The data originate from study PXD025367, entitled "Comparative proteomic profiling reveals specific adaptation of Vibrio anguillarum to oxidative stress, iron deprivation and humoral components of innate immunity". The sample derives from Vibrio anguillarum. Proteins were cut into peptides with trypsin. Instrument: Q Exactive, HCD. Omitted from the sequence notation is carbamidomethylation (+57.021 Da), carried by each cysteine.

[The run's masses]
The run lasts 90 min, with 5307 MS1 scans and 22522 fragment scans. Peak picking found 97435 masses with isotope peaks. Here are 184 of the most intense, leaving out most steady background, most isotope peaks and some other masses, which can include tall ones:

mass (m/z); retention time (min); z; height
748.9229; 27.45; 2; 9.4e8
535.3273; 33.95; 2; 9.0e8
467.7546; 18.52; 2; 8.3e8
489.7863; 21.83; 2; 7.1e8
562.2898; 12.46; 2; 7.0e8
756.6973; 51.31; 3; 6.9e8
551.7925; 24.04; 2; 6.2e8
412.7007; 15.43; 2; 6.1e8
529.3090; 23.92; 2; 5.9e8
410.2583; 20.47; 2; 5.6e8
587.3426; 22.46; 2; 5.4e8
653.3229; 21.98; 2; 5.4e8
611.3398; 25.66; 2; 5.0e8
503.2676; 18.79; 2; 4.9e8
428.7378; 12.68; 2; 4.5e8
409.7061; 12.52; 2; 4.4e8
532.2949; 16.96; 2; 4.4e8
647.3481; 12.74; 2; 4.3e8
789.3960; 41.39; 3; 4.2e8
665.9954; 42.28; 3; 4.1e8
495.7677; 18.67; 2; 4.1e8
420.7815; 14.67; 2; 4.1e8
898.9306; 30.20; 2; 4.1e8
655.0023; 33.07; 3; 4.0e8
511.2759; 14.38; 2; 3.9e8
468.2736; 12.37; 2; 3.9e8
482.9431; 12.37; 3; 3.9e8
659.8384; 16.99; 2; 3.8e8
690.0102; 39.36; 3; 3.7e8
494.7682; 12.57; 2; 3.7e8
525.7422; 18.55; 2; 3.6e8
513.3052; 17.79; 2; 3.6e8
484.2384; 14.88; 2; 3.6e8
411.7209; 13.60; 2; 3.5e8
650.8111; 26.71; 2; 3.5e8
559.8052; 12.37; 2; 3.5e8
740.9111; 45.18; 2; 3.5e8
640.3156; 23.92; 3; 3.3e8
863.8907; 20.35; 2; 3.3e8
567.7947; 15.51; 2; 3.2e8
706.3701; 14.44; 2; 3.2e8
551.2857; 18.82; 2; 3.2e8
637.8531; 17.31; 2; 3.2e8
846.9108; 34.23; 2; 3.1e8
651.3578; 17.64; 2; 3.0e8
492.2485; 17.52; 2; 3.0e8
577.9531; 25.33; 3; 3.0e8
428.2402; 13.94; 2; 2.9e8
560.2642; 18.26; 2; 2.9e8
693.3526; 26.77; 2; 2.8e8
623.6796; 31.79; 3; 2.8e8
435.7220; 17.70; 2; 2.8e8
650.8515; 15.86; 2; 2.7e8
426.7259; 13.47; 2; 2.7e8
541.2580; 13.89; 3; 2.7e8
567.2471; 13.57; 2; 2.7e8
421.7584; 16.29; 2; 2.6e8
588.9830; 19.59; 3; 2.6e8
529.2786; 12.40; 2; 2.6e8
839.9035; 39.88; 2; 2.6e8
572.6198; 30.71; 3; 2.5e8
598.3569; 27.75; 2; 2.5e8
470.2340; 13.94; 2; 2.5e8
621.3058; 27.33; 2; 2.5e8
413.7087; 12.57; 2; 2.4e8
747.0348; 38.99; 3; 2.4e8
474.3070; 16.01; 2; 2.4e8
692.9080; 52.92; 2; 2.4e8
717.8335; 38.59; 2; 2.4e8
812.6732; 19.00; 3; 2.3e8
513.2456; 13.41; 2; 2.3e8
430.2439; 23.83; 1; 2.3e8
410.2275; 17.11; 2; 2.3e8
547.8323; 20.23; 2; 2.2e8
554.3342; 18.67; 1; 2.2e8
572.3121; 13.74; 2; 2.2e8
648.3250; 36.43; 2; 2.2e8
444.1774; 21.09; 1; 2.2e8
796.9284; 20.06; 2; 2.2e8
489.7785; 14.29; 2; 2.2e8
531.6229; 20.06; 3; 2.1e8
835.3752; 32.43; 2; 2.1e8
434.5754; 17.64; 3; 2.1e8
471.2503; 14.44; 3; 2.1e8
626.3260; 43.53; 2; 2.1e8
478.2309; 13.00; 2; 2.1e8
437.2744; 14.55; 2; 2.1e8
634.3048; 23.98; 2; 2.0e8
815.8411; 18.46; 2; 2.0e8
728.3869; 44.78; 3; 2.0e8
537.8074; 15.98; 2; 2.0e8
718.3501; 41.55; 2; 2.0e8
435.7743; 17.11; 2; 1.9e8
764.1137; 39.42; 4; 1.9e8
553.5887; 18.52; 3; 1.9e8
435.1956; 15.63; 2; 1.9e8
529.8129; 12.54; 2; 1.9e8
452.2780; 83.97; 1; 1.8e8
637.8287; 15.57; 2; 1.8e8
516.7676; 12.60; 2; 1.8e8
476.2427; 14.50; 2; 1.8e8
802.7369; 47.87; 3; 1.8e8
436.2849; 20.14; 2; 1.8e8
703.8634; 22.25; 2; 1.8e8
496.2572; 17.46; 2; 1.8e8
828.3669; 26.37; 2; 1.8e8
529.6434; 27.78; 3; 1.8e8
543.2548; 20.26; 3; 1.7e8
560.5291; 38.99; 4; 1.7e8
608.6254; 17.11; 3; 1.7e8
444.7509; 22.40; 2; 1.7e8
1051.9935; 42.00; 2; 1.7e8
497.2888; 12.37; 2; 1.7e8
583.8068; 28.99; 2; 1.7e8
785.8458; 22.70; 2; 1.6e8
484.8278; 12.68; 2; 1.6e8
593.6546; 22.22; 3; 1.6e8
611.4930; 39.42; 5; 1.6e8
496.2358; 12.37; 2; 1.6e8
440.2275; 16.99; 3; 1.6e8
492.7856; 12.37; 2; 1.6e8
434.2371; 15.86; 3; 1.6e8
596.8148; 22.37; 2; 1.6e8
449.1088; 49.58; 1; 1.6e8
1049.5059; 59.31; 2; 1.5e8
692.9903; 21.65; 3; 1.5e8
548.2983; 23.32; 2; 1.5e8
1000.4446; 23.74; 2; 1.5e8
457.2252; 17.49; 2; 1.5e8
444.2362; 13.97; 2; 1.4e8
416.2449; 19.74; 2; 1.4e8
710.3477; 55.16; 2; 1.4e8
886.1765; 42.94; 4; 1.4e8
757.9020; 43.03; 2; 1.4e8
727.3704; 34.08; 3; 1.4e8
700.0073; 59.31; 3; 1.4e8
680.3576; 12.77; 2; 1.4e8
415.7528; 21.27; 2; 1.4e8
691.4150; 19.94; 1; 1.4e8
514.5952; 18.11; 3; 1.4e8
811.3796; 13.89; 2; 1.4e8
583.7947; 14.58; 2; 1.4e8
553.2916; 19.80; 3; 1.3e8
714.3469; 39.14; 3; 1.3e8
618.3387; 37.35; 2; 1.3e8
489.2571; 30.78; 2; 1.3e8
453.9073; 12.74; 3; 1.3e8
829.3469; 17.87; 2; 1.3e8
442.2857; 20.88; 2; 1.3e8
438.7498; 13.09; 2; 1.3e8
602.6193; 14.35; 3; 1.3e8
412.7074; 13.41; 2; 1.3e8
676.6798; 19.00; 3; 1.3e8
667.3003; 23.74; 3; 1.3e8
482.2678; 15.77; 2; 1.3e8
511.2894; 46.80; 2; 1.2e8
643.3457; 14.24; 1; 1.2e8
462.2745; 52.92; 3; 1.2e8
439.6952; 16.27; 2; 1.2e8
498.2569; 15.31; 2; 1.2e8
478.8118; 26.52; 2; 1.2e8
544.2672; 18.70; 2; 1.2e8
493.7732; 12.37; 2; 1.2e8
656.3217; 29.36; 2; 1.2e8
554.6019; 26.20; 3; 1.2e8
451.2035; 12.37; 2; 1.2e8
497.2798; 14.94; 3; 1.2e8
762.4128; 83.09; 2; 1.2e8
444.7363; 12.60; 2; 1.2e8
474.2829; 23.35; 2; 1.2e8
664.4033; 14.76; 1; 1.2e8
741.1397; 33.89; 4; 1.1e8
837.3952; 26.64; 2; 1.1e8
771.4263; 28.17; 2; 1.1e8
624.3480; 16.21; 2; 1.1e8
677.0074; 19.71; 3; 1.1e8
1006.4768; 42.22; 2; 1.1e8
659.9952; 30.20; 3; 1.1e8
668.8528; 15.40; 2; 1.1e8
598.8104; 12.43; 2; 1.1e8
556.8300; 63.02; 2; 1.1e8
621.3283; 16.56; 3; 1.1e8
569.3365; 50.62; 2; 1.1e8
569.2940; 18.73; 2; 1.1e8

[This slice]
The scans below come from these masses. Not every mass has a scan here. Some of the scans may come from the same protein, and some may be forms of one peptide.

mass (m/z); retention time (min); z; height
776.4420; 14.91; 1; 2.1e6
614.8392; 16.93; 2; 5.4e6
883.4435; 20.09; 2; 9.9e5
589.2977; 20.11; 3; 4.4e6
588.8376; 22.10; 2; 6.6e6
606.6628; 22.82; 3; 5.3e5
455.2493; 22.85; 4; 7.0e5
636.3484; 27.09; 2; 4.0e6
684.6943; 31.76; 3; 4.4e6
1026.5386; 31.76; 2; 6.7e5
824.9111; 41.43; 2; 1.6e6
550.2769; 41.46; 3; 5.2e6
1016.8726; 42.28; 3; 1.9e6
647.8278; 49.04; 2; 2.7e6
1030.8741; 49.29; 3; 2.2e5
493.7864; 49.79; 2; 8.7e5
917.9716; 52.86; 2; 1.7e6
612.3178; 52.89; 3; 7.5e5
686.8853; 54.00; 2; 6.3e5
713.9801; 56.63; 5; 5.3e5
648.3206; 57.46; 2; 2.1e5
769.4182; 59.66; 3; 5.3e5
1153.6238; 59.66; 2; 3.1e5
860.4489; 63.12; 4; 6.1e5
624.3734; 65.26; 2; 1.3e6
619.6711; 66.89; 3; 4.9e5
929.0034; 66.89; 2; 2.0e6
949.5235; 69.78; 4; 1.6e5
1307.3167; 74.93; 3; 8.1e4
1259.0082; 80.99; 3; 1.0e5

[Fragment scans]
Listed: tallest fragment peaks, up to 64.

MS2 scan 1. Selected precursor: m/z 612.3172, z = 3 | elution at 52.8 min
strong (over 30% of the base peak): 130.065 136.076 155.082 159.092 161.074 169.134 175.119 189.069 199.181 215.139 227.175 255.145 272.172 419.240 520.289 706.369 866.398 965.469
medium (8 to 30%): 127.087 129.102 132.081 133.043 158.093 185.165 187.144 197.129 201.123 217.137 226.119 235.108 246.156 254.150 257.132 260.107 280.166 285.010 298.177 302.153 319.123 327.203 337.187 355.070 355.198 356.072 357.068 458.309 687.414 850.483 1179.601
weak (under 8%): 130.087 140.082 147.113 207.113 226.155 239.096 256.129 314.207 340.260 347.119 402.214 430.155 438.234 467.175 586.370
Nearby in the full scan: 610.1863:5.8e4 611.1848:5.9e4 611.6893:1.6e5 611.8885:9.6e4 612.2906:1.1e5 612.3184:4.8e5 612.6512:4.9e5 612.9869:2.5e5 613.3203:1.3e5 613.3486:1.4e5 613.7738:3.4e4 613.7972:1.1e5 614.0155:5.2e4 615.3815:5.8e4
What it could be:
- GMLTGPVTIVCWTFPR, probability 99%
Protein: 5-methyltetrahydropteroyltriglutamate--homocysteine methyltransferase (metE, A0AAW4ASB1)
Fragment assignments:
* 127.087 = internal GP-CO
* 133.043 = C(cam) immonium
* 155.082 = internal GP
* 158.093 = y1-NH3
* 159.092 = W immonium
* 161.074 = a2
* 169.134 = internal PV-CO
* 175.119 = y1
* 187.144 = internal LT-CO
* 189.069 = b2
* 197.129 = internal PV
* 201.123 = internal VT
* 215.139 = internal LT
* 254.150 = internal GPV
* 255.145 = y2-NH3
* 256.129 = internal TGP
* 260.107 = internal VC
* 272.172 = y2
* 280.166 = internal PVT-H2O
* 298.177 = internal PVT
* 302.153 = b3
* 314.207 = internal VTI
* 319.123 = internal CW-CO
* 347.119 = internal CW
* 355.198 = internal TGPV
* 402.214 = y3-NH3
* 419.240 = y3
* 520.289 = y4
* 706.369 = y5
* 866.398 = y6
* 965.469 = y7
* 1179.601 = y9

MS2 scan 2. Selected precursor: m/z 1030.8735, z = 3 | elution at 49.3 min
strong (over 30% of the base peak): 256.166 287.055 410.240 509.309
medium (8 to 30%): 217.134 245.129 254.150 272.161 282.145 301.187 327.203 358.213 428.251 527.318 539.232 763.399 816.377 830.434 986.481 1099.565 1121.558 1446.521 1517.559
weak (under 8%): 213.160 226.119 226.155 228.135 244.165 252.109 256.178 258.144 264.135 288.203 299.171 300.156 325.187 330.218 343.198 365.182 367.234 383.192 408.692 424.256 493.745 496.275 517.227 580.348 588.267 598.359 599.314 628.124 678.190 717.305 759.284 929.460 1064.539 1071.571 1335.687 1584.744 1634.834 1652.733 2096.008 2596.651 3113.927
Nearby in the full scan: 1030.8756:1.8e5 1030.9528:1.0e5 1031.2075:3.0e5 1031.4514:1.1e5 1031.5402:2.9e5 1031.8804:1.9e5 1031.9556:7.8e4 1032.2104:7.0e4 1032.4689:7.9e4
What it could be:
- [+43.0058]-AHHQAEVLGLPFLPTTTIGSFPQTSEIR, probability 70%
Protein: 5-methyltetrahydropteroyltriglutamate--homocysteine methyltransferase (metE, A0AAW4ASB1), if the peptide is right
Fragment assignments:
* 252.109 = b2
* 288.203 = y2
* 408.692 = b7^2
* 493.745 = b9^2
* 517.227 = b4
* 588.267 = b5
* 717.305 = b6
* 816.377 = b7
* 830.434 = y7
* 929.460 = b8
* 986.481 = b9
* 1064.539 = y9
* 1071.571 = a10
* 1099.565 = b10
* 1121.558 = y10
* 1335.687 = y12
* 1634.834 = y15

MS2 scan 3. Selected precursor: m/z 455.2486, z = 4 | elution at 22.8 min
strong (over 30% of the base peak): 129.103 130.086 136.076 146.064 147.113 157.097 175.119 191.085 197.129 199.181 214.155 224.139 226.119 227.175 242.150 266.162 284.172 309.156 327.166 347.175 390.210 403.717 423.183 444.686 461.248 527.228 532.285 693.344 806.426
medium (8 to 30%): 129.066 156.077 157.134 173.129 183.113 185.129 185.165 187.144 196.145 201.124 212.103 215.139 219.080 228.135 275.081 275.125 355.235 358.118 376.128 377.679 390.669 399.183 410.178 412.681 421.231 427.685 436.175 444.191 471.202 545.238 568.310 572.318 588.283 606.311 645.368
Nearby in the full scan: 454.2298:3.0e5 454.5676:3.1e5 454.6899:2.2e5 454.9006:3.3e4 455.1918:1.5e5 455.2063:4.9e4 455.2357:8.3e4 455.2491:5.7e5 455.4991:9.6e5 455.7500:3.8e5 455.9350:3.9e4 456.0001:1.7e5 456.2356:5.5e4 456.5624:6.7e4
What it could be:
- MSPQTLQLILSGQHHK, probability 99%
Protein: Cyclic pyranopterin monophosphate synthase (moaC, A0AAW4BAU2)
Fragment assignments:
* 129.103 = y1-H2O
* 130.086 = y1-NH3
* 147.113 = y1
* 191.085 = a2
* 219.080 = b2
* 266.162 = y2-H2O
* 284.172 = y2
* 309.156 = internal PQT-H2O
* 327.166 = internal PQT
* 347.175 = y6^2
* 355.235 = internal LQL
* 403.717 = y7^2
* 410.178 = internal SGQH
* 421.231 = y3
* 444.191 = b4
* 527.228 = b5-H2O
* 545.238 = b5
* 568.310 = internal PQTLQ
* 572.318 = y10-NH3^2
* 606.311 = y5
* 693.344 = y6
* 806.426 = y7

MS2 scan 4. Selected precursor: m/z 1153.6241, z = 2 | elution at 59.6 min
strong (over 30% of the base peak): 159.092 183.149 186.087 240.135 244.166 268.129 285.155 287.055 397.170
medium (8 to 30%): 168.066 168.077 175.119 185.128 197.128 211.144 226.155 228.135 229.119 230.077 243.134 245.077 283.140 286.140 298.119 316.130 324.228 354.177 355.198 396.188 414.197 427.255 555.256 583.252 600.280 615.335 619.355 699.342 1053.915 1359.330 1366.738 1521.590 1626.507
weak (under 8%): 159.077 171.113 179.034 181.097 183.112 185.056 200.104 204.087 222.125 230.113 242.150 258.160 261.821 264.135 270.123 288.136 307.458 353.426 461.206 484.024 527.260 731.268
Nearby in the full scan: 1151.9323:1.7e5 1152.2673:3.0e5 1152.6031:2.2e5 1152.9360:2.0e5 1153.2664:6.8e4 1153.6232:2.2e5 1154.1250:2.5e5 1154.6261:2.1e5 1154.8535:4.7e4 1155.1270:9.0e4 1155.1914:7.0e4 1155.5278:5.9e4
What it could be:
- QGVEWVQIDEPILALELEPK, probability 90%
Protein: 5-methyltetrahydropteroyltriglutamate--homocysteine methyltransferase (metE, A0AAW4ASB1)
Fragment assignments:
* 159.092 = W immonium
* 168.077 = b2-H2O
* 183.149 = internal PI-CO
* 185.128 = internal LA
* 186.087 = b2
* 211.144 = internal PI
* 226.155 = y2-H2O
* 228.135 = internal VQ
* 229.119 = internal VE
* 242.150 = internal QI
* 243.134 = internal LE
* 244.166 = y2
* 245.077 = internal DE
* 268.129 = b3-NH3
* 285.155 = b3
* 286.140 = internal GVE
* 288.136 = internal EW-CO
* 298.119 = internal EW-H2O
* 316.130 = internal EW
* 324.228 = internal PIL
* 355.198 = y3-H2O
* 396.188 = b4-H2O
* 397.170 = b4-NH3
* 414.197 = b4
* 427.255 = internal LALE
* 583.252 = b5-NH3
* 600.280 = b5
* 615.335 = y5
* 699.342 = b6
* 1366.738 = y12

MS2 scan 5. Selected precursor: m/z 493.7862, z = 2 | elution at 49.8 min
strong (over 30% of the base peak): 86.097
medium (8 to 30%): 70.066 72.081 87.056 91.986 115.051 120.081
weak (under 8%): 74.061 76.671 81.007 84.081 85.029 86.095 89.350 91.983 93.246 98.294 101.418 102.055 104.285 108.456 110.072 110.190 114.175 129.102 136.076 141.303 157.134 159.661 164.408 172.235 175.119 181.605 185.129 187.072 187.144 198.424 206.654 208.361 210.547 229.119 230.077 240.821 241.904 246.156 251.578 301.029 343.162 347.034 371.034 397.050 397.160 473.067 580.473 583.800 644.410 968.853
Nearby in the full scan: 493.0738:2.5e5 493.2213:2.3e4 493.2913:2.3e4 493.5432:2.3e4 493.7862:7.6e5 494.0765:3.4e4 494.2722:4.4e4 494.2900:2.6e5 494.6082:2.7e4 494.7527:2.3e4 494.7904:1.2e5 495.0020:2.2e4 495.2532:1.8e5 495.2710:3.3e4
What it could be:
- [+43.0058]-ADLATLLAR, probability 85%
Protein: 5-methyltetrahydropteroyltriglutamate--homocysteine methyltransferase (metE, A0AAW4ASB1)
Fragment assignments:
* 74.061 = T immonium
* 86.097 = L/I immonium
* 87.056 = a1
* 115.051 = b1
* 157.134 = internal LA-CO
* 175.119 = y1
* 185.129 = internal LA
* 229.119 = internal DL
* 230.077 = b2
* 246.156 = y2
* 343.162 = b3
* 644.410 = y6

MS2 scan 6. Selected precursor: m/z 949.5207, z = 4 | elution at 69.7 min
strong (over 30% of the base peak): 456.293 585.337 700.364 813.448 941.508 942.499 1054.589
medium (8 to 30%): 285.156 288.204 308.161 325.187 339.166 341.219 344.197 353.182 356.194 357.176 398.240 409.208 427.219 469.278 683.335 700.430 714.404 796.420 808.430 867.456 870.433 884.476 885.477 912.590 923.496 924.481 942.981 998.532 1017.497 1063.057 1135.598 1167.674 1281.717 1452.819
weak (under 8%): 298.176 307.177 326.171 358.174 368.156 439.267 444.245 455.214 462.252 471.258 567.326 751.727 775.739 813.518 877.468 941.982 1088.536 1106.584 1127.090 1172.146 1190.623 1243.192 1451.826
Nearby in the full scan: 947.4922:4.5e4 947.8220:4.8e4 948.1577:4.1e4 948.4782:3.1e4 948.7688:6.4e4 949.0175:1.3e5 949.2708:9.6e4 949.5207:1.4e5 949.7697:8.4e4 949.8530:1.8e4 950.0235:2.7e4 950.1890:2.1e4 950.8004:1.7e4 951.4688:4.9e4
What it could be:
- QTITQQLAFALRDEVADLQQAGINIIQIDEPAIR as its M+3 isotope, probability 90%
Protein: 5-methyltetrahydropteroyltriglutamate--homocysteine methyltransferase (metE, A0AAW4ASB1)
Fragment assignments:
* 285.156 = internal GIN
* 288.204 = y2
* 325.187 = b3-H2O
* 326.171 = b3-NH3
* 341.219 = internal INI
* 356.194 = internal AGIN
* 357.176 = internal DLQ
* 358.174 = internal TQQ
* 398.240 = internal GINI
* 427.219 = b4-NH3
* 439.267 = y4-NH3
* 444.245 = b4
* 455.214 = internal IDEP
* 456.293 = y4
* 462.252 = y8-H2O^2
* 469.278 = internal NIIQ
* 471.258 = y8^2
* 567.326 = y5-H2O
* 585.337 = y5
* 683.335 = b6-NH3
* 700.364 = b6
* 796.420 = b7-NH3
* 808.430 = b14^2
* 813.448 = b7
* 867.456 = b8-NH3
* 923.496 = y8-H2O
* 924.481 = y8-NH3
* 941.508 = y8
* 941.982 = b17-H2O^2
* 998.532 = b18-H2O^2
* 1054.589 = y9
* 1063.057 = b19-NH3^2
* 1127.090 = b20-NH3^2
* 1135.598 = b20^2
* 1167.674 = y10
* 1190.623 = b22-H2O^2
* 1281.717 = y11
* 1451.826 = y13
* 1452.819 = y13 isotope

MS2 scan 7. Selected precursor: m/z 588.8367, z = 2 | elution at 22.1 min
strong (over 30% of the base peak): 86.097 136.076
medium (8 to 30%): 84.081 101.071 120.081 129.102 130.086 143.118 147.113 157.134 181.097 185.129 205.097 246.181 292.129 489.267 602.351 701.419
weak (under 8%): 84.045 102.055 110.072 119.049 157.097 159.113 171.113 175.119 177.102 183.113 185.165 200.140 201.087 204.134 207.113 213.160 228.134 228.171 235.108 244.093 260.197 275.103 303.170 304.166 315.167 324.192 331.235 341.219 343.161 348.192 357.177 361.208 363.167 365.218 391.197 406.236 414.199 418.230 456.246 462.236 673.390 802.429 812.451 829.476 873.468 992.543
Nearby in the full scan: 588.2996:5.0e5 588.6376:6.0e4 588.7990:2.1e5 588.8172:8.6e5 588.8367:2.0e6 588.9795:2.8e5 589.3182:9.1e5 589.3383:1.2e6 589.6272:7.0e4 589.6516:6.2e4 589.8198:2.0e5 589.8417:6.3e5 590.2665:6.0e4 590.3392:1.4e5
What it could be:
- LAYQVIAGDVK, probability 99%
Protein: 5-methyltetrahydropteroyltriglutamate--homocysteine methyltransferase (metE, A0AAW4ASB1)
Fragment assignments:
* 84.045 = Q-NH3 immonium
* 84.081 = K-NH3 immonium
* 86.097 = L/I immonium
* 101.071 = Q immonium
* 129.102 = y1-H2O
* 130.086 = y1-NH3
* 136.076 = Y immonium
* 147.113 = y1
* 157.134 = a2
* 185.129 = b2
* 185.165 = internal VI-CO
* 200.140 = internal QV-CO
* 207.113 = internal AY-CO
* 213.160 = internal VI
* 228.134 = internal QV
* 228.171 = y2-H2O
* 235.108 = internal AY
* 244.093 = internal AGD
* 246.181 = y2
* 292.129 = internal YQ
* 341.219 = internal QVI
* 343.161 = internal AGDV
* 348.192 = b3
* 357.177 = internal IAGD
* 361.208 = y3
* 363.167 = internal AYQ
* 391.197 = internal YQV
* 406.236 = y8-H2O^2
* 418.230 = y4
* 462.236 = internal AYQV
* 489.267 = y5
* 602.351 = y6
* 701.419 = y7
* 812.451 = y8-NH3
* 829.476 = y8
* 992.543 = y9
Probable co-eluting peptide: FGVAEGGVEALK (2+, m/z 588.82): b2 205.097, y2 260.197, b3 304.166, y3 331.235, y7 673.390, y8 802.429, y9 873.468

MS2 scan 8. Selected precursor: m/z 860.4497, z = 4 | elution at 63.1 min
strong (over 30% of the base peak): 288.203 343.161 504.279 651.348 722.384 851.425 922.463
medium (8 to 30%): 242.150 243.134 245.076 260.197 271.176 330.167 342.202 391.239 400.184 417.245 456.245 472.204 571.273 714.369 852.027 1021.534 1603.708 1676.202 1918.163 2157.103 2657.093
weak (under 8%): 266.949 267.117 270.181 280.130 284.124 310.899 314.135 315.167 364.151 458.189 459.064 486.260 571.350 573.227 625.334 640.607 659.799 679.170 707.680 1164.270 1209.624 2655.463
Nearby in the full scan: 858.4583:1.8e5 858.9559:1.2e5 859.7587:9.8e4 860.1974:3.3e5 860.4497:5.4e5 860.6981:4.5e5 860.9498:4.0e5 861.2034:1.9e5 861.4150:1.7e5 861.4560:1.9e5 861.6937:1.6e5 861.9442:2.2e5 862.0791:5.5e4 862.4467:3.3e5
What it could be:
- LGVSEIDLLLIHRPDALMDADEVAEAFSELR as its M+1 isotope, probability 90%
Protein: Aldo/keto reductase family oxidoreductase (PL14_08955, A0ABD4QU91)
Fragment assignments:
* 243.134 = internal EI
* 245.076 = internal DE
* 270.181 = b3
* 271.176 = y2-NH3
* 284.124 = internal PDA
* 288.203 = y2
* 330.167 = internal SEI
* 342.202 = internal IDL
* 364.151 = internal FSE
* 417.245 = y3
* 486.260 = b5
* 504.279 = y4
* 651.348 = y5
* 714.369 = b7
* 722.384 = y6
* 851.425 = y7
* 922.463 = y8
* 1021.534 = y9

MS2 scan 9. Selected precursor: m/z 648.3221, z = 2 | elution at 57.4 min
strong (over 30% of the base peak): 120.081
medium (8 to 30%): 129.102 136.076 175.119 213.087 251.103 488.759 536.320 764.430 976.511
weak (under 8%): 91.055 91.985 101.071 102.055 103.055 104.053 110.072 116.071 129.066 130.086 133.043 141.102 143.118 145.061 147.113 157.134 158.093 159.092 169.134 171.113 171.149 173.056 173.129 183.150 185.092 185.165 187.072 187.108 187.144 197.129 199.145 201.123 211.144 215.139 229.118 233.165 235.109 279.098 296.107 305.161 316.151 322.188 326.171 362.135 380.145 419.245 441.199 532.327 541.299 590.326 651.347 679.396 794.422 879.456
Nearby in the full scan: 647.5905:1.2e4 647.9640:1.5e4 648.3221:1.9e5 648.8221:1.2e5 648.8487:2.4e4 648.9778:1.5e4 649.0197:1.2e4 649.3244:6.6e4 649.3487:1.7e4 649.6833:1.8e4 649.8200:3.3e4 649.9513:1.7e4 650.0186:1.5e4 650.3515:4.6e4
What it could be:
- N[+0.9840]GFPDLDTLFR, probability 90%
Protein: 5-methyltetrahydropteroyltriglutamate--homocysteine methyltransferase (metE, A0AAW4ASB1)
Fragment assignments:
* 120.081 = F immonium
* 145.061 = a2
* 158.093 = y1-NH3
* 173.056 = b2
* 175.119 = y1
* 185.092 = internal PD-CO
* 187.144 = internal TL-CO
* 197.129 = internal TL-H2O
* 201.123 = internal DL-CO
* 213.087 = internal PD
* 215.139 = internal TL
* 229.118 = internal DL
* 305.161 = y2-NH3
* 322.188 = y2
* 326.171 = internal PDL
* 441.199 = internal PDLD
* 488.759 = y8^2
* 536.320 = y4
* 651.347 = y5
* 764.430 = y6
* 879.456 = y7
* 976.511 = y8

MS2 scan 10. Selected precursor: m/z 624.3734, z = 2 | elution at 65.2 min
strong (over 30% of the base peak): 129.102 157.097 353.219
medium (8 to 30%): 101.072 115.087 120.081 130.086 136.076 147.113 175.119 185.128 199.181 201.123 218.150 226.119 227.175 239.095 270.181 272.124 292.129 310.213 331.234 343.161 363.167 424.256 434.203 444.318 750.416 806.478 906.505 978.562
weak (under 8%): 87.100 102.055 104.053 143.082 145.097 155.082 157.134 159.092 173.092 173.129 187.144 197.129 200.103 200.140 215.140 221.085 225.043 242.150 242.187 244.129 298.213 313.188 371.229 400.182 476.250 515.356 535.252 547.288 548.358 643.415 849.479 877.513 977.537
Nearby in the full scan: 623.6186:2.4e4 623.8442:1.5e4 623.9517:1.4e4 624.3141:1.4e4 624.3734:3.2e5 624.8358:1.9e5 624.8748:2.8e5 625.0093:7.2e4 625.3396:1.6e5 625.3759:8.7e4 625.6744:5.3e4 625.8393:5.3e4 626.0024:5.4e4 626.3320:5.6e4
What it could be:
- [+43.0058]-LLTAYQAILAK, probability 90%
Protein: 5-methyltetrahydropteroyltriglutamate--homocysteine methyltransferase (metE, A0AAW4ASB1)
Fragment assignments:
* 101.072 = Q immonium
* 129.102 = a1
* 130.086 = y1-NH3
* 136.076 = Y immonium
* 145.097 = internal TA-CO
* 147.113 = y1
* 155.082 = internal TA-H2O
* 157.097 = b1
* 157.134 = internal AI-CO
* 173.092 = internal TA
* 185.128 = internal AI
* 187.144 = internal LT-CO
* 197.129 = internal LT-H2O
* 199.181 = internal IL-CO
* 200.103 = internal QA
* 200.140 = y2-H2O
* 201.123 = y2-NH3
* 215.140 = internal LT
* 218.150 = y2
* 227.175 = internal IL
* 242.187 = a2
* 270.181 = b2
* 292.129 = internal YQ
* 298.213 = internal AIL
* 313.188 = internal QAI
* 331.234 = y3
* 353.219 = b3-H2O
* 363.167 = internal AYQ
* 371.229 = b3
* 424.256 = b4-H2O
* 434.203 = internal AYQA
* 444.318 = y4
* 476.250 = internal YQAI
* 515.356 = y5
* 643.415 = y6
* 806.478 = y7
* 877.513 = y8
* 978.562 = y9

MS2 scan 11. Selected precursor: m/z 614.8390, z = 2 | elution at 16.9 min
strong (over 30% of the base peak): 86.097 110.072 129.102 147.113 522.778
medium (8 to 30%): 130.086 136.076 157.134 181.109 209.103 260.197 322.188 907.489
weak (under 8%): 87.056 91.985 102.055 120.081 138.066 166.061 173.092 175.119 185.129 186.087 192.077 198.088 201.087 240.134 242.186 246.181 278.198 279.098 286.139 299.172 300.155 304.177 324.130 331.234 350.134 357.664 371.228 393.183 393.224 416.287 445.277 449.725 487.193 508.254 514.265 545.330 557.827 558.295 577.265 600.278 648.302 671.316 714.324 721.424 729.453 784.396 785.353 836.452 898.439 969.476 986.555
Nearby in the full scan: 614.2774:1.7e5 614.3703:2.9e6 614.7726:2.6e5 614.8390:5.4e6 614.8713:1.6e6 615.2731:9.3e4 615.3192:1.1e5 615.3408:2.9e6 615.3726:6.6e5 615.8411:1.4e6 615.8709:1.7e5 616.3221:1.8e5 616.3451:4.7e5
What it could be:
- LAHADYINALK, probability 99%
Protein: 5-methyltetrahydropteroyltriglutamate--homocysteine methyltransferase (metE, A0AAW4ASB1)
Fragment assignments:
* 86.097 = L/I immonium
* 87.056 = N immonium
* 110.072 = H immonium
* 129.102 = y1-H2O
* 130.086 = y1-NH3
* 136.076 = Y immonium
* 147.113 = y1
* 157.134 = a2
* 181.109 = internal AH-CO
* 185.129 = b2
* 186.087 = internal NA
* 209.103 = internal AH
* 260.197 = y2
* 279.098 = internal DY
* 299.172 = internal INA
* 304.177 = b3-H2O
* 322.188 = b3
* 324.130 = internal HAD
* 331.234 = y3
* 350.134 = internal ADY
* 393.224 = b4
* 445.277 = y4
* 449.725 = b8^2
* 487.193 = internal HADY
* 508.254 = b5
* 514.265 = y9-NH3^2
* 522.778 = y9^2
* 558.295 = y10^2
* 671.316 = b6
* 721.424 = y6
* 784.396 = b7
* 836.452 = y7
* 898.439 = b8
* 907.489 = y8
* 969.476 = b9
Probable co-eluting peptide: IKEQAIEGLVK (2+, m/z 614.37): b2 242.186, y2 246.181, b3 371.228, y4 416.287, y5 545.330, y7 729.453, y9 986.555

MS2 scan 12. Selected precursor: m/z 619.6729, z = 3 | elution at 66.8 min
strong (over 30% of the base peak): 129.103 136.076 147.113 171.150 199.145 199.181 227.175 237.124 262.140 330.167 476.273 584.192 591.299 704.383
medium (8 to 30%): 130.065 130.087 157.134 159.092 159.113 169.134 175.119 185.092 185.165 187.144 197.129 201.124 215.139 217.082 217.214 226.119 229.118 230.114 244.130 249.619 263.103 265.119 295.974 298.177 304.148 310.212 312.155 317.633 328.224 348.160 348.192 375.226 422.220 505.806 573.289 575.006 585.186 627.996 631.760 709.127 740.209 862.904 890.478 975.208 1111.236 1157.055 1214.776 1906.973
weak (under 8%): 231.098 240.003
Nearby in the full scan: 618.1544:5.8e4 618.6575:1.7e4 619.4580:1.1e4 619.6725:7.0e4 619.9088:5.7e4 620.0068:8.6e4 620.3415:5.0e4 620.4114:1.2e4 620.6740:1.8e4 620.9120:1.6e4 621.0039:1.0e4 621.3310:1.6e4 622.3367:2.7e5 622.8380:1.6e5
What it could be:
- LLLTTYFDSVLDTLDK, probability 85%
Protein: 5-methyltetrahydropteroyltriglutamate--homocysteine methyltransferase (metE, A0AAW4ASB1)
Fragment assignments:
* 129.103 = y1-H2O
* 130.087 = y1-NH3
* 136.076 = Y immonium
* 147.113 = y1
* 187.144 = internal LT-CO
* 197.129 = internal LT-H2O
* 199.181 = a2
* 201.124 = internal LD-CO
* 215.139 = internal LT
* 217.082 = internal DT
* 227.175 = b2
* 229.118 = internal LD
* 237.124 = internal TY-CO
* 244.130 = y2-H2O
* 262.140 = y2
* 263.103 = internal FD
* 265.119 = internal TY
* 310.212 = internal LLT-H2O
* 312.155 = internal LDT-H2O
* 328.224 = internal LLT
* 330.167 = internal LDT
* 375.226 = y3
* 476.273 = y4
* 573.289 = y5-H2O
* 591.299 = y5
* 704.383 = y6
* 890.478 = y8

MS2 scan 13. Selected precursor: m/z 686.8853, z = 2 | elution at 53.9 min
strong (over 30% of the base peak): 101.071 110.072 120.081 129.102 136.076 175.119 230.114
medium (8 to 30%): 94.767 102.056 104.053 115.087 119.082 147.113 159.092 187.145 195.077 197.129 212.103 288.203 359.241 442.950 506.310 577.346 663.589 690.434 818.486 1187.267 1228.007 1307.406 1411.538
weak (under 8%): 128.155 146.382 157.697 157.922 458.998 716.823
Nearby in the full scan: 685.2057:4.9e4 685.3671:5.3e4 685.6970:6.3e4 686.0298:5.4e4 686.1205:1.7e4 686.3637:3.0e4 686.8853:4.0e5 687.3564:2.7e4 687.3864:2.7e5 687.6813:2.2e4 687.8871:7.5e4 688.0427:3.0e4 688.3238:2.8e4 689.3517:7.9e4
What it could be:
- [-17.0265]-QTITQQLAFALR, probability 99%
Protein: 5-methyltetrahydropteroyltriglutamate--homocysteine methyltransferase (metE, A0AAW4ASB1)
Fragment assignments:
* 101.071 = Q immonium
* 120.081 = F immonium
* 175.119 = y1
* 195.077 = b2-H2O
* 288.203 = y2
* 359.241 = y3
* 506.310 = y4
* 577.346 = y5
* 690.434 = y6
* 818.486 = y7

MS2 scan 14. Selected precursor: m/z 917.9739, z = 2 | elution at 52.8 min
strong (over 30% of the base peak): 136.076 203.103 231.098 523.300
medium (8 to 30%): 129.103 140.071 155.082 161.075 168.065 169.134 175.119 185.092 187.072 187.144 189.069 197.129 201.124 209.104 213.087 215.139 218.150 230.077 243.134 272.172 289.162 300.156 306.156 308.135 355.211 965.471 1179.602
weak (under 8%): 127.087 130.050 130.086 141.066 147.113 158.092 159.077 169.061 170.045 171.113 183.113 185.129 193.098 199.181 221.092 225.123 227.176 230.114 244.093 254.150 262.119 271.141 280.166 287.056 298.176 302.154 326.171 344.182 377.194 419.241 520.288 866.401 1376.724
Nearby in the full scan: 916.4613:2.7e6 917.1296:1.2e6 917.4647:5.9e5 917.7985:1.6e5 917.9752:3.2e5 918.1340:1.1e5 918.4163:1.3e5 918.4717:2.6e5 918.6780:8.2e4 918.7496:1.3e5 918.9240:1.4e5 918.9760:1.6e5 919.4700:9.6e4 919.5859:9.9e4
Same neutral mass as scan 1, at another charge and at about the same time. The peaks in common include scan 1's b3, y1, y2, y3, y4, y6, y7 and y9.
What it could be:
- GMLTGPVTIVCWTFPR, probability 90%
Protein: 5-methyltetrahydropteroyltriglutamate--homocysteine methyltransferase (metE, A0AAW4ASB1)
Fragment assignments:
* 158.092 = y1-NH3
* 161.075 = a2
* 175.119 = y1
* 189.069 = b2
* 272.172 = y2
* 302.154 = b3
* 419.241 = y3
* 520.288 = y4
* 866.401 = y6
* 965.471 = y7
* 1179.602 = y9

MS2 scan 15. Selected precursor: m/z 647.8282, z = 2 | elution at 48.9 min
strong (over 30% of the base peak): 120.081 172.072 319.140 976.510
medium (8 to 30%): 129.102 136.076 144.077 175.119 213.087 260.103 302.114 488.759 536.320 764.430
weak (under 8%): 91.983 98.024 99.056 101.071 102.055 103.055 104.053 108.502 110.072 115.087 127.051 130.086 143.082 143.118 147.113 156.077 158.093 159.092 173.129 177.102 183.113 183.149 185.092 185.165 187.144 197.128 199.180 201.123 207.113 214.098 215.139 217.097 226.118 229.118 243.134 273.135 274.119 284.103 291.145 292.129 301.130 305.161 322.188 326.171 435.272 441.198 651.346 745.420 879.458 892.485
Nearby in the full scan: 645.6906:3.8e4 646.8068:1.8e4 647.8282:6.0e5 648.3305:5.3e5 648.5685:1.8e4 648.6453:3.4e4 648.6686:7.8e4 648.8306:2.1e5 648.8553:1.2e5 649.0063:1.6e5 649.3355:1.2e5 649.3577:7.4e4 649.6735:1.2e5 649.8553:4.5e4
Relative to scan 9, this peptide measures about 0.99 Da lighter. Shared peaks include scan 9's y1, y2, y4, y5, y6, y7, y8 and y8^2. Shifted by that mass: that scan's b2 to 172.072.
What it could be:
- NGFPDLDTLFR, probability 99%
Protein: 5-methyltetrahydropteroyltriglutamate--homocysteine methyltransferase (metE, A0AAW4ASB1)
Fragment assignments:
* 120.081 = F immonium
* 144.077 = a2
* 158.093 = y1-NH3
* 172.072 = b2
* 175.119 = y1
* 185.092 = internal PD-CO
* 187.144 = internal TL-CO
* 197.128 = internal TL-H2O
* 201.123 = internal DL-CO
* 213.087 = internal PD
* 215.139 = internal TL
* 229.118 = internal DL
* 291.145 = a3
* 301.130 = b3-H2O
* 302.114 = b3-NH3
* 305.161 = y2-NH3
* 319.140 = b3
* 322.188 = y2
* 326.171 = internal PDL
* 435.272 = y3
* 441.198 = internal PDLD
* 488.759 = y8^2
* 536.320 = y4
* 651.346 = y5
* 764.430 = y6
* 879.458 = y7
* 976.510 = y8

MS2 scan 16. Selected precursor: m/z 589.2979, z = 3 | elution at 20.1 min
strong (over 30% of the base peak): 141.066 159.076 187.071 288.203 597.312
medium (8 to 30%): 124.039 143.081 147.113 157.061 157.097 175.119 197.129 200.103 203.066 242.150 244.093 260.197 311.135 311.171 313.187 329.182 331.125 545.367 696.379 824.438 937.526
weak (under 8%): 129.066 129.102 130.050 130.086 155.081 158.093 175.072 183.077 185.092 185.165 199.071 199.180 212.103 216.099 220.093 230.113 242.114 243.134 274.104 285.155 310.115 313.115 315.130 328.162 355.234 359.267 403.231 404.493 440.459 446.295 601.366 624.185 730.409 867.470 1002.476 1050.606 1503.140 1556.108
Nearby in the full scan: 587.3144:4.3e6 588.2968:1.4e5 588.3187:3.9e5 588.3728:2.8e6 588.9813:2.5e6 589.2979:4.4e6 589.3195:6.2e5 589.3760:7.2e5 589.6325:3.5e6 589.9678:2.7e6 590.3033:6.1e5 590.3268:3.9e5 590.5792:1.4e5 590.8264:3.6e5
What it could be:
- GESDQAQLLQVGHDIR, probability 99%
Protein: 5-methyltetrahydropteroyltriglutamate--homocysteine methyltransferase (metE, A0AAW4ASB1)
Fragment assignments:
* 129.102 = internal VG-CO
* 157.097 = internal VG
* 158.093 = y1-NH3
* 159.076 = a2
* 175.072 = internal SD-CO
* 175.119 = y1
* 187.071 = b2
* 200.103 = internal QA
* 203.066 = internal SD
* 216.099 = internal DQ-CO
* 244.093 = internal DQ
* 274.104 = b3
* 285.155 = internal QVG
* 288.203 = y2
* 310.115 = internal GHD
* 313.115 = internal SDQ-H2O
* 313.187 = internal AQL
* 315.130 = internal DQA
* 328.162 = internal QAQ
* 331.125 = internal SDQ
* 355.234 = internal QLL
* 403.231 = y3
* 597.312 = y5
* 696.379 = y6
* 824.438 = y7
* 937.526 = y8
* 1050.606 = y9
Probable co-eluting peptide: AAVPSGASTGVHEALELR (3+, m/z 588.98): b2 143.081, b3 242.150, y5 601.366, y6 730.409, y7 867.470

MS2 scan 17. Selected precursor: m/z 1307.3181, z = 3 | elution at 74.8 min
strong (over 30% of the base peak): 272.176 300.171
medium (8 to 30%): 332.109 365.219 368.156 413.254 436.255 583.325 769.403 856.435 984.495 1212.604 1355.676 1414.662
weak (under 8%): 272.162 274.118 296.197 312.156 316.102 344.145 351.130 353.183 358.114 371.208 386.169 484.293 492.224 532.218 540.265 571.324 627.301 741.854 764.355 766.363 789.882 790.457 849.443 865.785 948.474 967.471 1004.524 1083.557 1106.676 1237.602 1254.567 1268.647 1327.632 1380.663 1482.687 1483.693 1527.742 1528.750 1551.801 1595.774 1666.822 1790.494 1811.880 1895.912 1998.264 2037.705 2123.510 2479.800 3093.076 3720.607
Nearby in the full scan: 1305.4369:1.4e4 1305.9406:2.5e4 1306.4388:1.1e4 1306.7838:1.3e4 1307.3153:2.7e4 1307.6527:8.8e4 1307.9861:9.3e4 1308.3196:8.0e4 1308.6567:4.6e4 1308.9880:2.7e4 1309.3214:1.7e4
What it could be:
- LWIASSCSLLHSPVDLDLEQQLSDEVQSWFAFAK, probability 99%
Protein: 5-methyltetrahydropteroyltriglutamate--homocysteine methyltransferase (metE, A0AAW4ASB1)
Fragment assignments:
* 272.162 = internal IAS
* 272.176 = a2
* 274.118 = internal SW
* 300.171 = b2
* 312.156 = internal PVD
* 332.109 = internal SDE
* 344.145 = internal DLD
* 365.219 = y3
* 368.156 = internal EQQ-H2O
* 371.208 = internal WIA
* 386.169 = internal EQQ
* 413.254 = b3
* 436.255 = y4
* 484.293 = b4
* 492.224 = internal SWFA
* 540.265 = internal PVDLD
* 571.324 = b5
* 583.325 = y5
* 769.403 = y6
* 856.435 = y7
* 967.471 = y8-NH3
* 984.495 = y8
* 1083.557 = y9
* 1212.604 = y10
* 1268.647 = b11
* 1327.632 = y11
* 1355.676 = b12
* 1414.662 = y12
* 1527.742 = y13
* 1528.750 = y13 isotope
* 1551.801 = b14
* 1666.822 = b15

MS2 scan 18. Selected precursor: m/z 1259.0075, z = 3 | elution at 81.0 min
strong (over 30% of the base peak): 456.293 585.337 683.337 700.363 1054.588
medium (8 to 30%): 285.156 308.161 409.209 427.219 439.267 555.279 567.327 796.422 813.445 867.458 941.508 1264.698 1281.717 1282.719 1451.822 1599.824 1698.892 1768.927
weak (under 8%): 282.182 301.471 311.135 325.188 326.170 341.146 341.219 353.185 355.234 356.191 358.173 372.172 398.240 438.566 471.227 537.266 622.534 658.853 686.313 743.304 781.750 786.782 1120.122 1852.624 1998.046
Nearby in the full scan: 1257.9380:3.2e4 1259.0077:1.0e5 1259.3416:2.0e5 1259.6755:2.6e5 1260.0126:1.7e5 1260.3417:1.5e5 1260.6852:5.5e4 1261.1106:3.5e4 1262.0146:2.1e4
What it could be:
- [-17.0265]-QTITQQLAFALRDEVADLQQAGINIIQIDEPAIR, probability 90%
Protein: 5-methyltetrahydropteroyltriglutamate--homocysteine methyltransferase (metE, A0AAW4ASB1)
Fragment assignments:
* 282.182 = internal PAI
* 285.156 = internal GIN
* 308.161 = b3-H2O
* 326.170 = b3
* 341.219 = internal INI
* 355.234 = internal IIQ
* 356.191 = internal AGIN
* 358.173 = internal TQQ
* 398.240 = internal GINI
* 409.209 = b4-H2O
* 427.219 = b4
* 439.267 = y4-NH3
* 456.293 = y4
* 537.266 = b5-H2O
* 555.279 = b5
* 567.327 = y5-H2O
* 585.337 = y5
* 683.337 = b6
* 700.363 = y6
* 796.422 = b7
* 813.445 = y7
* 867.458 = b8
* 941.508 = y8
* 1054.588 = y9
* 1264.698 = y11-NH3
* 1281.717 = y11
* 1282.719 = y11 isotope
* 1451.822 = y13
* 1768.927 = b16

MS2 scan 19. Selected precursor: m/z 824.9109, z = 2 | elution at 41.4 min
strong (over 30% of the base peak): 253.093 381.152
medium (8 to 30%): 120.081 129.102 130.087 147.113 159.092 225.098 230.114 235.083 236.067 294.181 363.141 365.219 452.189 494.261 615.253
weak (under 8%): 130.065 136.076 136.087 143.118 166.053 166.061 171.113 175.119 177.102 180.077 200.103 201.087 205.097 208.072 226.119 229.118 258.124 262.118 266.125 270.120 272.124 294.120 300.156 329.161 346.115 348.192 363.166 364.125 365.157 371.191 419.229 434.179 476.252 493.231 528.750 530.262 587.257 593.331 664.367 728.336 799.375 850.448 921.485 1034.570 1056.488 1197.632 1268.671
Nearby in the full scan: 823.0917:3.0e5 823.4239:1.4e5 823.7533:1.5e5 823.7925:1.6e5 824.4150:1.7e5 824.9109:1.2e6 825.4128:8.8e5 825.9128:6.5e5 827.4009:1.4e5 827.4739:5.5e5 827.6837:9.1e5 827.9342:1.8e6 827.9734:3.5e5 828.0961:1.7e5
What it could be:
- DHQAYLAWAVEAFK, probability 99%
Protein: 5-methyltetrahydropteroyltriglutamate--homocysteine methyltransferase (metE, A0AAW4ASB1)
Fragment assignments:
* 120.081 = F immonium
* 129.102 = y1-H2O
* 130.087 = y1-NH3
* 136.076 = Y immonium
* 143.118 = internal AV-CO
* 147.113 = y1
* 159.092 = W immonium
* 171.113 = internal AV
* 200.103 = internal QA
* 201.087 = internal EA
* 225.098 = a2
* 229.118 = internal VE
* 235.083 = b2-H2O
* 253.093 = b2
* 258.124 = internal AW
* 266.125 = internal HQ
* 294.181 = y2
* 300.156 = internal AVE
* 329.161 = internal AWA
* 348.192 = y3-NH3
* 363.141 = b3-H2O
* 363.166 = internal QAY
* 364.125 = b3-NH3
* 365.219 = y3
* 371.191 = internal AVEA
* 381.152 = b3
* 419.229 = internal AYLA
* 434.179 = b4-H2O
* 452.189 = b4
* 476.252 = y4-H2O
* 493.231 = b8^2
* 494.261 = y4
* 528.750 = b9^2
* 587.257 = a5
* 593.331 = y5
* 615.253 = b5
* 664.367 = y6
* 728.336 = b6
* 799.375 = b7
* 850.448 = y7
* 921.485 = y8
* 1034.570 = y9
* 1056.488 = b9
* 1197.632 = y10
* 1268.671 = y11

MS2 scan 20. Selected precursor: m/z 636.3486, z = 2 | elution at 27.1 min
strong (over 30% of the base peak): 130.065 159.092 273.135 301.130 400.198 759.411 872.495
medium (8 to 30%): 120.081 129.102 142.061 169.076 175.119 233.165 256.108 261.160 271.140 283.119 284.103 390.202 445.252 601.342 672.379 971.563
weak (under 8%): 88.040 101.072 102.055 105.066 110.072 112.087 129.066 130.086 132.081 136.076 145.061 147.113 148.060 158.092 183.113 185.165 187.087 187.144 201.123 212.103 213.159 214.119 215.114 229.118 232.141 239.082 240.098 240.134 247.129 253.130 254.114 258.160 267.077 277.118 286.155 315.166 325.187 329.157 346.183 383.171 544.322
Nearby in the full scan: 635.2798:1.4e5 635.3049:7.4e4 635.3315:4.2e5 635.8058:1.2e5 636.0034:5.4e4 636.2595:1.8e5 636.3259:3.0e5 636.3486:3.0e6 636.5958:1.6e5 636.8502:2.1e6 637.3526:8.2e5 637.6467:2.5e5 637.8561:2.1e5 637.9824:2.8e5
What it could be:
- NWVLSAGVVNGR, probability 99%
Protein: 5-methyltetrahydropteroyltriglutamate--homocysteine methyltransferase (metE, A0AAW4ASB1)
Fragment assignments:
* 101.072 = internal AG-CO
* 112.087 = R-NH3 immonium
* 129.066 = internal AG
* 158.092 = y1-NH3
* 159.092 = W immonium
* 175.119 = y1
* 183.113 = internal LS-H2O
* 185.165 = internal VL-CO
* 201.123 = internal LS
* 213.159 = internal VL
* 214.119 = internal VN
* 215.114 = y2-NH3
* 232.141 = y2
* 258.160 = internal WV-CO
* 271.140 = internal VNG
* 273.135 = a2
* 283.119 = b2-H2O
* 284.103 = b2-NH3
* 286.155 = internal WV
* 301.130 = b2
* 315.166 = internal SAGV
* 329.157 = y3-NH3
* 346.183 = y3
* 383.171 = b3-NH3
* 400.198 = b3
* 445.252 = y4
* 544.322 = y5
* 601.342 = y6
* 672.379 = y7
* 759.411 = y8
* 872.495 = y9
* 971.563 = y10

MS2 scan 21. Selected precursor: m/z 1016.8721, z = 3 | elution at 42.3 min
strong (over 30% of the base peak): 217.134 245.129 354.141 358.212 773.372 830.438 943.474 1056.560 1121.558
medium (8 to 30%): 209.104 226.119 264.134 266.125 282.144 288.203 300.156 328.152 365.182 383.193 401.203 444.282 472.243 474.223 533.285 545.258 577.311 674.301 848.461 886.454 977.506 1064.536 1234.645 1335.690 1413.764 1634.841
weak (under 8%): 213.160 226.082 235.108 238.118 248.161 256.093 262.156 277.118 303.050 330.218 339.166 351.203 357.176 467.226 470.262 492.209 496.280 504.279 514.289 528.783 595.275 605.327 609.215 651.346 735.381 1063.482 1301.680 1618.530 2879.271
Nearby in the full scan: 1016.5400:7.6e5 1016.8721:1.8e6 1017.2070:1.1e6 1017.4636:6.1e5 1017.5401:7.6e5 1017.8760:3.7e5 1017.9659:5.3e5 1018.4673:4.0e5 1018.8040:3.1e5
What it could be:
- AHHQAEVLGLPFLPTTTIGSFPQTSEIR as its M+1 isotope, probability 99%
Protein: 5-methyltetrahydropteroyltriglutamate--homocysteine methyltransferase (metE, A0AAW4ASB1)
Fragment assignments:
* 209.104 = b2
* 213.160 = internal VL
* 217.134 = internal PF-CO
* 226.119 = internal PQ
* 235.108 = internal SF
* 245.129 = internal PF
* 266.125 = internal HQ
* 282.144 = internal AEV-H2O
* 288.203 = y2
* 300.156 = internal AEV
* 328.152 = b3-H2O
* 358.212 = internal LPF
* 401.203 = internal PTTT
* 472.243 = b9^2
* 474.223 = b4
* 504.279 = y4
* 514.289 = internal PTTTI
* 528.783 = b10^2
* 545.258 = b5
* 577.311 = b11^2
* 605.327 = y5
* 674.301 = b6
* 773.372 = b7
* 830.438 = y7
* 886.454 = b8
* 943.474 = b9
* 977.506 = y8
* 1056.560 = b10
* 1064.536 = y9
* 1121.558 = y10
* 1234.645 = y11
* 1335.690 = y12
* 1413.764 = b13
* 1634.841 = y15

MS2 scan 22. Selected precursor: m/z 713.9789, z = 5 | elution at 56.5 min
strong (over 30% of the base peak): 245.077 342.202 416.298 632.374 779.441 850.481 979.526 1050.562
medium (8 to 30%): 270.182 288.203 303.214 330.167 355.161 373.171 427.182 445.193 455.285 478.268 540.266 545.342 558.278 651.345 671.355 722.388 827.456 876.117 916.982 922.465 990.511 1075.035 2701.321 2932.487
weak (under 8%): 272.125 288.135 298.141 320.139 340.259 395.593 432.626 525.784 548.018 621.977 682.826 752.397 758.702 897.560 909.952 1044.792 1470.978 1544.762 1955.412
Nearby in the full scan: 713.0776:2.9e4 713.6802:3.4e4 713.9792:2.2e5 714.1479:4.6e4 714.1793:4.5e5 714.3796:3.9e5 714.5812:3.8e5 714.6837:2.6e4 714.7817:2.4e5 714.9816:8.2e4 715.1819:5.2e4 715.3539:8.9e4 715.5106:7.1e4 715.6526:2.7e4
What it could be:
- LGVSEIDLLLIHRPDALMDADEVAEAFSELRK, probability 90%
Protein: Aldo/keto reductase family oxidoreductase (PL14_08955, A0ABD4QU91)
Fragment assignments:
* 245.077 = internal DE
* 270.182 = b3
* 272.125 = internal AEA
* 303.214 = y2
* 330.167 = internal SEI
* 340.259 = internal LLL
* 342.202 = internal IDL
* 373.171 = internal GVSE
* 416.298 = y3
* 445.193 = internal SEID
* 455.285 = internal IDLL
* 525.784 = y9^2
* 545.342 = y4
* 632.374 = y5
* 779.441 = y6
* 827.456 = b8
* 850.481 = y7
* 876.117 = y23^3
* 979.526 = y8
* 1050.562 = y9

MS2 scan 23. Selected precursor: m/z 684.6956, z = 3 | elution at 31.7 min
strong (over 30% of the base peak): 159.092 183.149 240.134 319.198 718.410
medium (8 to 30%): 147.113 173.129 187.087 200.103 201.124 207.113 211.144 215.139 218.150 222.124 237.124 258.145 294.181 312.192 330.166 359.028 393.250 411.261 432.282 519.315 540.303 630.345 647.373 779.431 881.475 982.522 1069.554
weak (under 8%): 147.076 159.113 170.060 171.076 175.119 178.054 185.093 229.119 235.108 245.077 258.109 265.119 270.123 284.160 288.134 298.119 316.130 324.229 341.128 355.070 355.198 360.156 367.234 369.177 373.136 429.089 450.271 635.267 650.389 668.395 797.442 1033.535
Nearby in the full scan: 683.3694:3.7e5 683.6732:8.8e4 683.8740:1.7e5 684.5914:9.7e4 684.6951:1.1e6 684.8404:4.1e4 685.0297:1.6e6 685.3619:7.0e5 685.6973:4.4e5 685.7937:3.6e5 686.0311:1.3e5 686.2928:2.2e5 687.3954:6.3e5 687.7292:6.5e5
What it could be:
- EKPITVEWSTYAQSLTAK, probability 99%
Protein: 5-methyltetrahydropteroyltriglutamate--homocysteine methyltransferase (metE, A0AAW4ASB1)
Fragment assignments:
* 147.113 = y1
* 159.092 = W immonium
* 183.149 = internal PI-CO
* 200.103 = internal AQ
* 201.124 = y2-NH3
* 207.113 = internal YA-CO
* 211.144 = internal PI
* 215.139 = internal IT
* 218.150 = y2
* 229.119 = internal VE
* 235.108 = internal YA
* 237.124 = internal TY-CO
* 240.134 = b2-H2O
* 258.145 = b2
* 265.119 = internal TY
* 288.134 = internal EW-CO
* 294.181 = internal PIT-H2O
* 298.119 = internal EW-H2O
* 312.192 = internal PIT
* 316.130 = internal EW
* 319.198 = y3
* 330.166 = internal TVE
* 355.198 = b3
* 411.261 = internal PITV
* 432.282 = y4
* 450.271 = b4-H2O
* 519.315 = y5
* 540.303 = internal PITVE
* 630.345 = y6-NH3
* 647.373 = y6
* 650.389 = b6-H2O
* 668.395 = b6
* 718.410 = y7
* 779.431 = b7-H2O
* 797.442 = b7
* 881.475 = y8
* 982.522 = y9
* 1069.554 = y10

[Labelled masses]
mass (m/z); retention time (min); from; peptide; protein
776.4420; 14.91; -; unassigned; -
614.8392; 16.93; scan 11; LAHADYINALK; metE
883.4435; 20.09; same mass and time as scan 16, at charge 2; GESDQAQLLQVGHDIR; metE
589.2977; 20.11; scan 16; GESDQAQLLQVGHDIR; metE
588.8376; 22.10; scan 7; LAYQVIAGDVK; metE
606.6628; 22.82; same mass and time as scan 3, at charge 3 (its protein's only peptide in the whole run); MSPQTLQLILSGQHHK; moaC (rests on one peptide)
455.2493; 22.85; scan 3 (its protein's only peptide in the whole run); MSPQTLQLILSGQHHK; moaC (rests on one peptide)
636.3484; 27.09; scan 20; NWVLSAGVVNGR; metE
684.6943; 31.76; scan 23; EKPITVEWSTYAQSLTAK; metE
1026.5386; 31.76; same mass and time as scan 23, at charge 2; EKPITVEWSTYAQSLTAK; metE
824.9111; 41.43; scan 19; DHQAYLAWAVEAFK; metE
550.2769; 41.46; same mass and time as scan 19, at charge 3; DHQAYLAWAVEAFK; metE
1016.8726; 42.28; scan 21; AHHQAEVLGLPFLPTTTIGSFPQTSEIR as its M+1 isotope; metE
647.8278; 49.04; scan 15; NGFPDLDTLFR; metE
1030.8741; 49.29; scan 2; [+43.0058]-AHHQAEVLGLPFLPTTTIGSFPQTSEIR (uncertain); metE, if the peptide is right
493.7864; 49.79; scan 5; [+43.0058]-ADLATLLAR; metE
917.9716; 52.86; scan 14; GMLTGPVTIVCWTFPR; metE
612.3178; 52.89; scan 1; GMLTGPVTIVCWTFPR; metE
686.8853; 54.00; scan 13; [-17.0265]-QTITQQLAFALR; metE
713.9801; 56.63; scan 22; LGVSEIDLLLIHRPDALMDADEVAEAFSELRK; Aldo/keto reductase family oxidoreductase (A0ABD4QU91)
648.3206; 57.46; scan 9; N[+0.9840]GFPDLDTLFR; metE
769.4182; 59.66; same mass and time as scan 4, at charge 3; QGVEWVQIDEPILALELEPK; metE
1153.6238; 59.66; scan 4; QGVEWVQIDEPILALELEPK; metE
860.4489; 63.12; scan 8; LGVSEIDLLLIHRPDALMDADEVAEAFSELR as its M+1 isotope; Aldo/keto reductase family oxidoreductase (A0ABD4QU91)
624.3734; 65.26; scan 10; [+43.0058]-LLTAYQAILAK; metE
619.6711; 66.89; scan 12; LLLTTYFDSVLDTLDK; metE
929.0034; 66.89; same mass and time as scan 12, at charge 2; LLLTTYFDSVLDTLDK; metE
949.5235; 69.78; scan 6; QTITQQLAFALRDEVADLQQAGINIIQIDEPAIR as its M+3 isotope; metE
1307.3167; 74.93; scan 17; LWIASSCSLLHSPVDLDLEQQLSDEVQSWFAFAK; metE
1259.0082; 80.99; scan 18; [-17.0265]-QTITQQLAFALRDEVADLQQAGINIIQIDEPAIR; metE

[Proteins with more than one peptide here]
- Scans 1, 4, 5, 6, 7, 9, 10, 11, 12, 13, 14, 15, 16, 17, 18, 19, 20, 21 and 23: 16 peptides of 5-methyltetrahydropteroyltriglutamate--homocysteine methyltransferase (metE, A0AAW4ASB1). These scans cover residues 29-44, 86-96, 188-198, 202-221, 228-254, 284-295, 300-308, 320-353, 419-446, 457-467, 534-551, 555-570, 576-609 and 618-631 of its 764 residues. Scan 2 may belong here too.
- Scans 8 and 22: 2 peptides of Aldo/keto reductase family oxidoreductase (PL14_08955, A0ABD4QU91). These scans cover residues 119-150 of its 302 residues.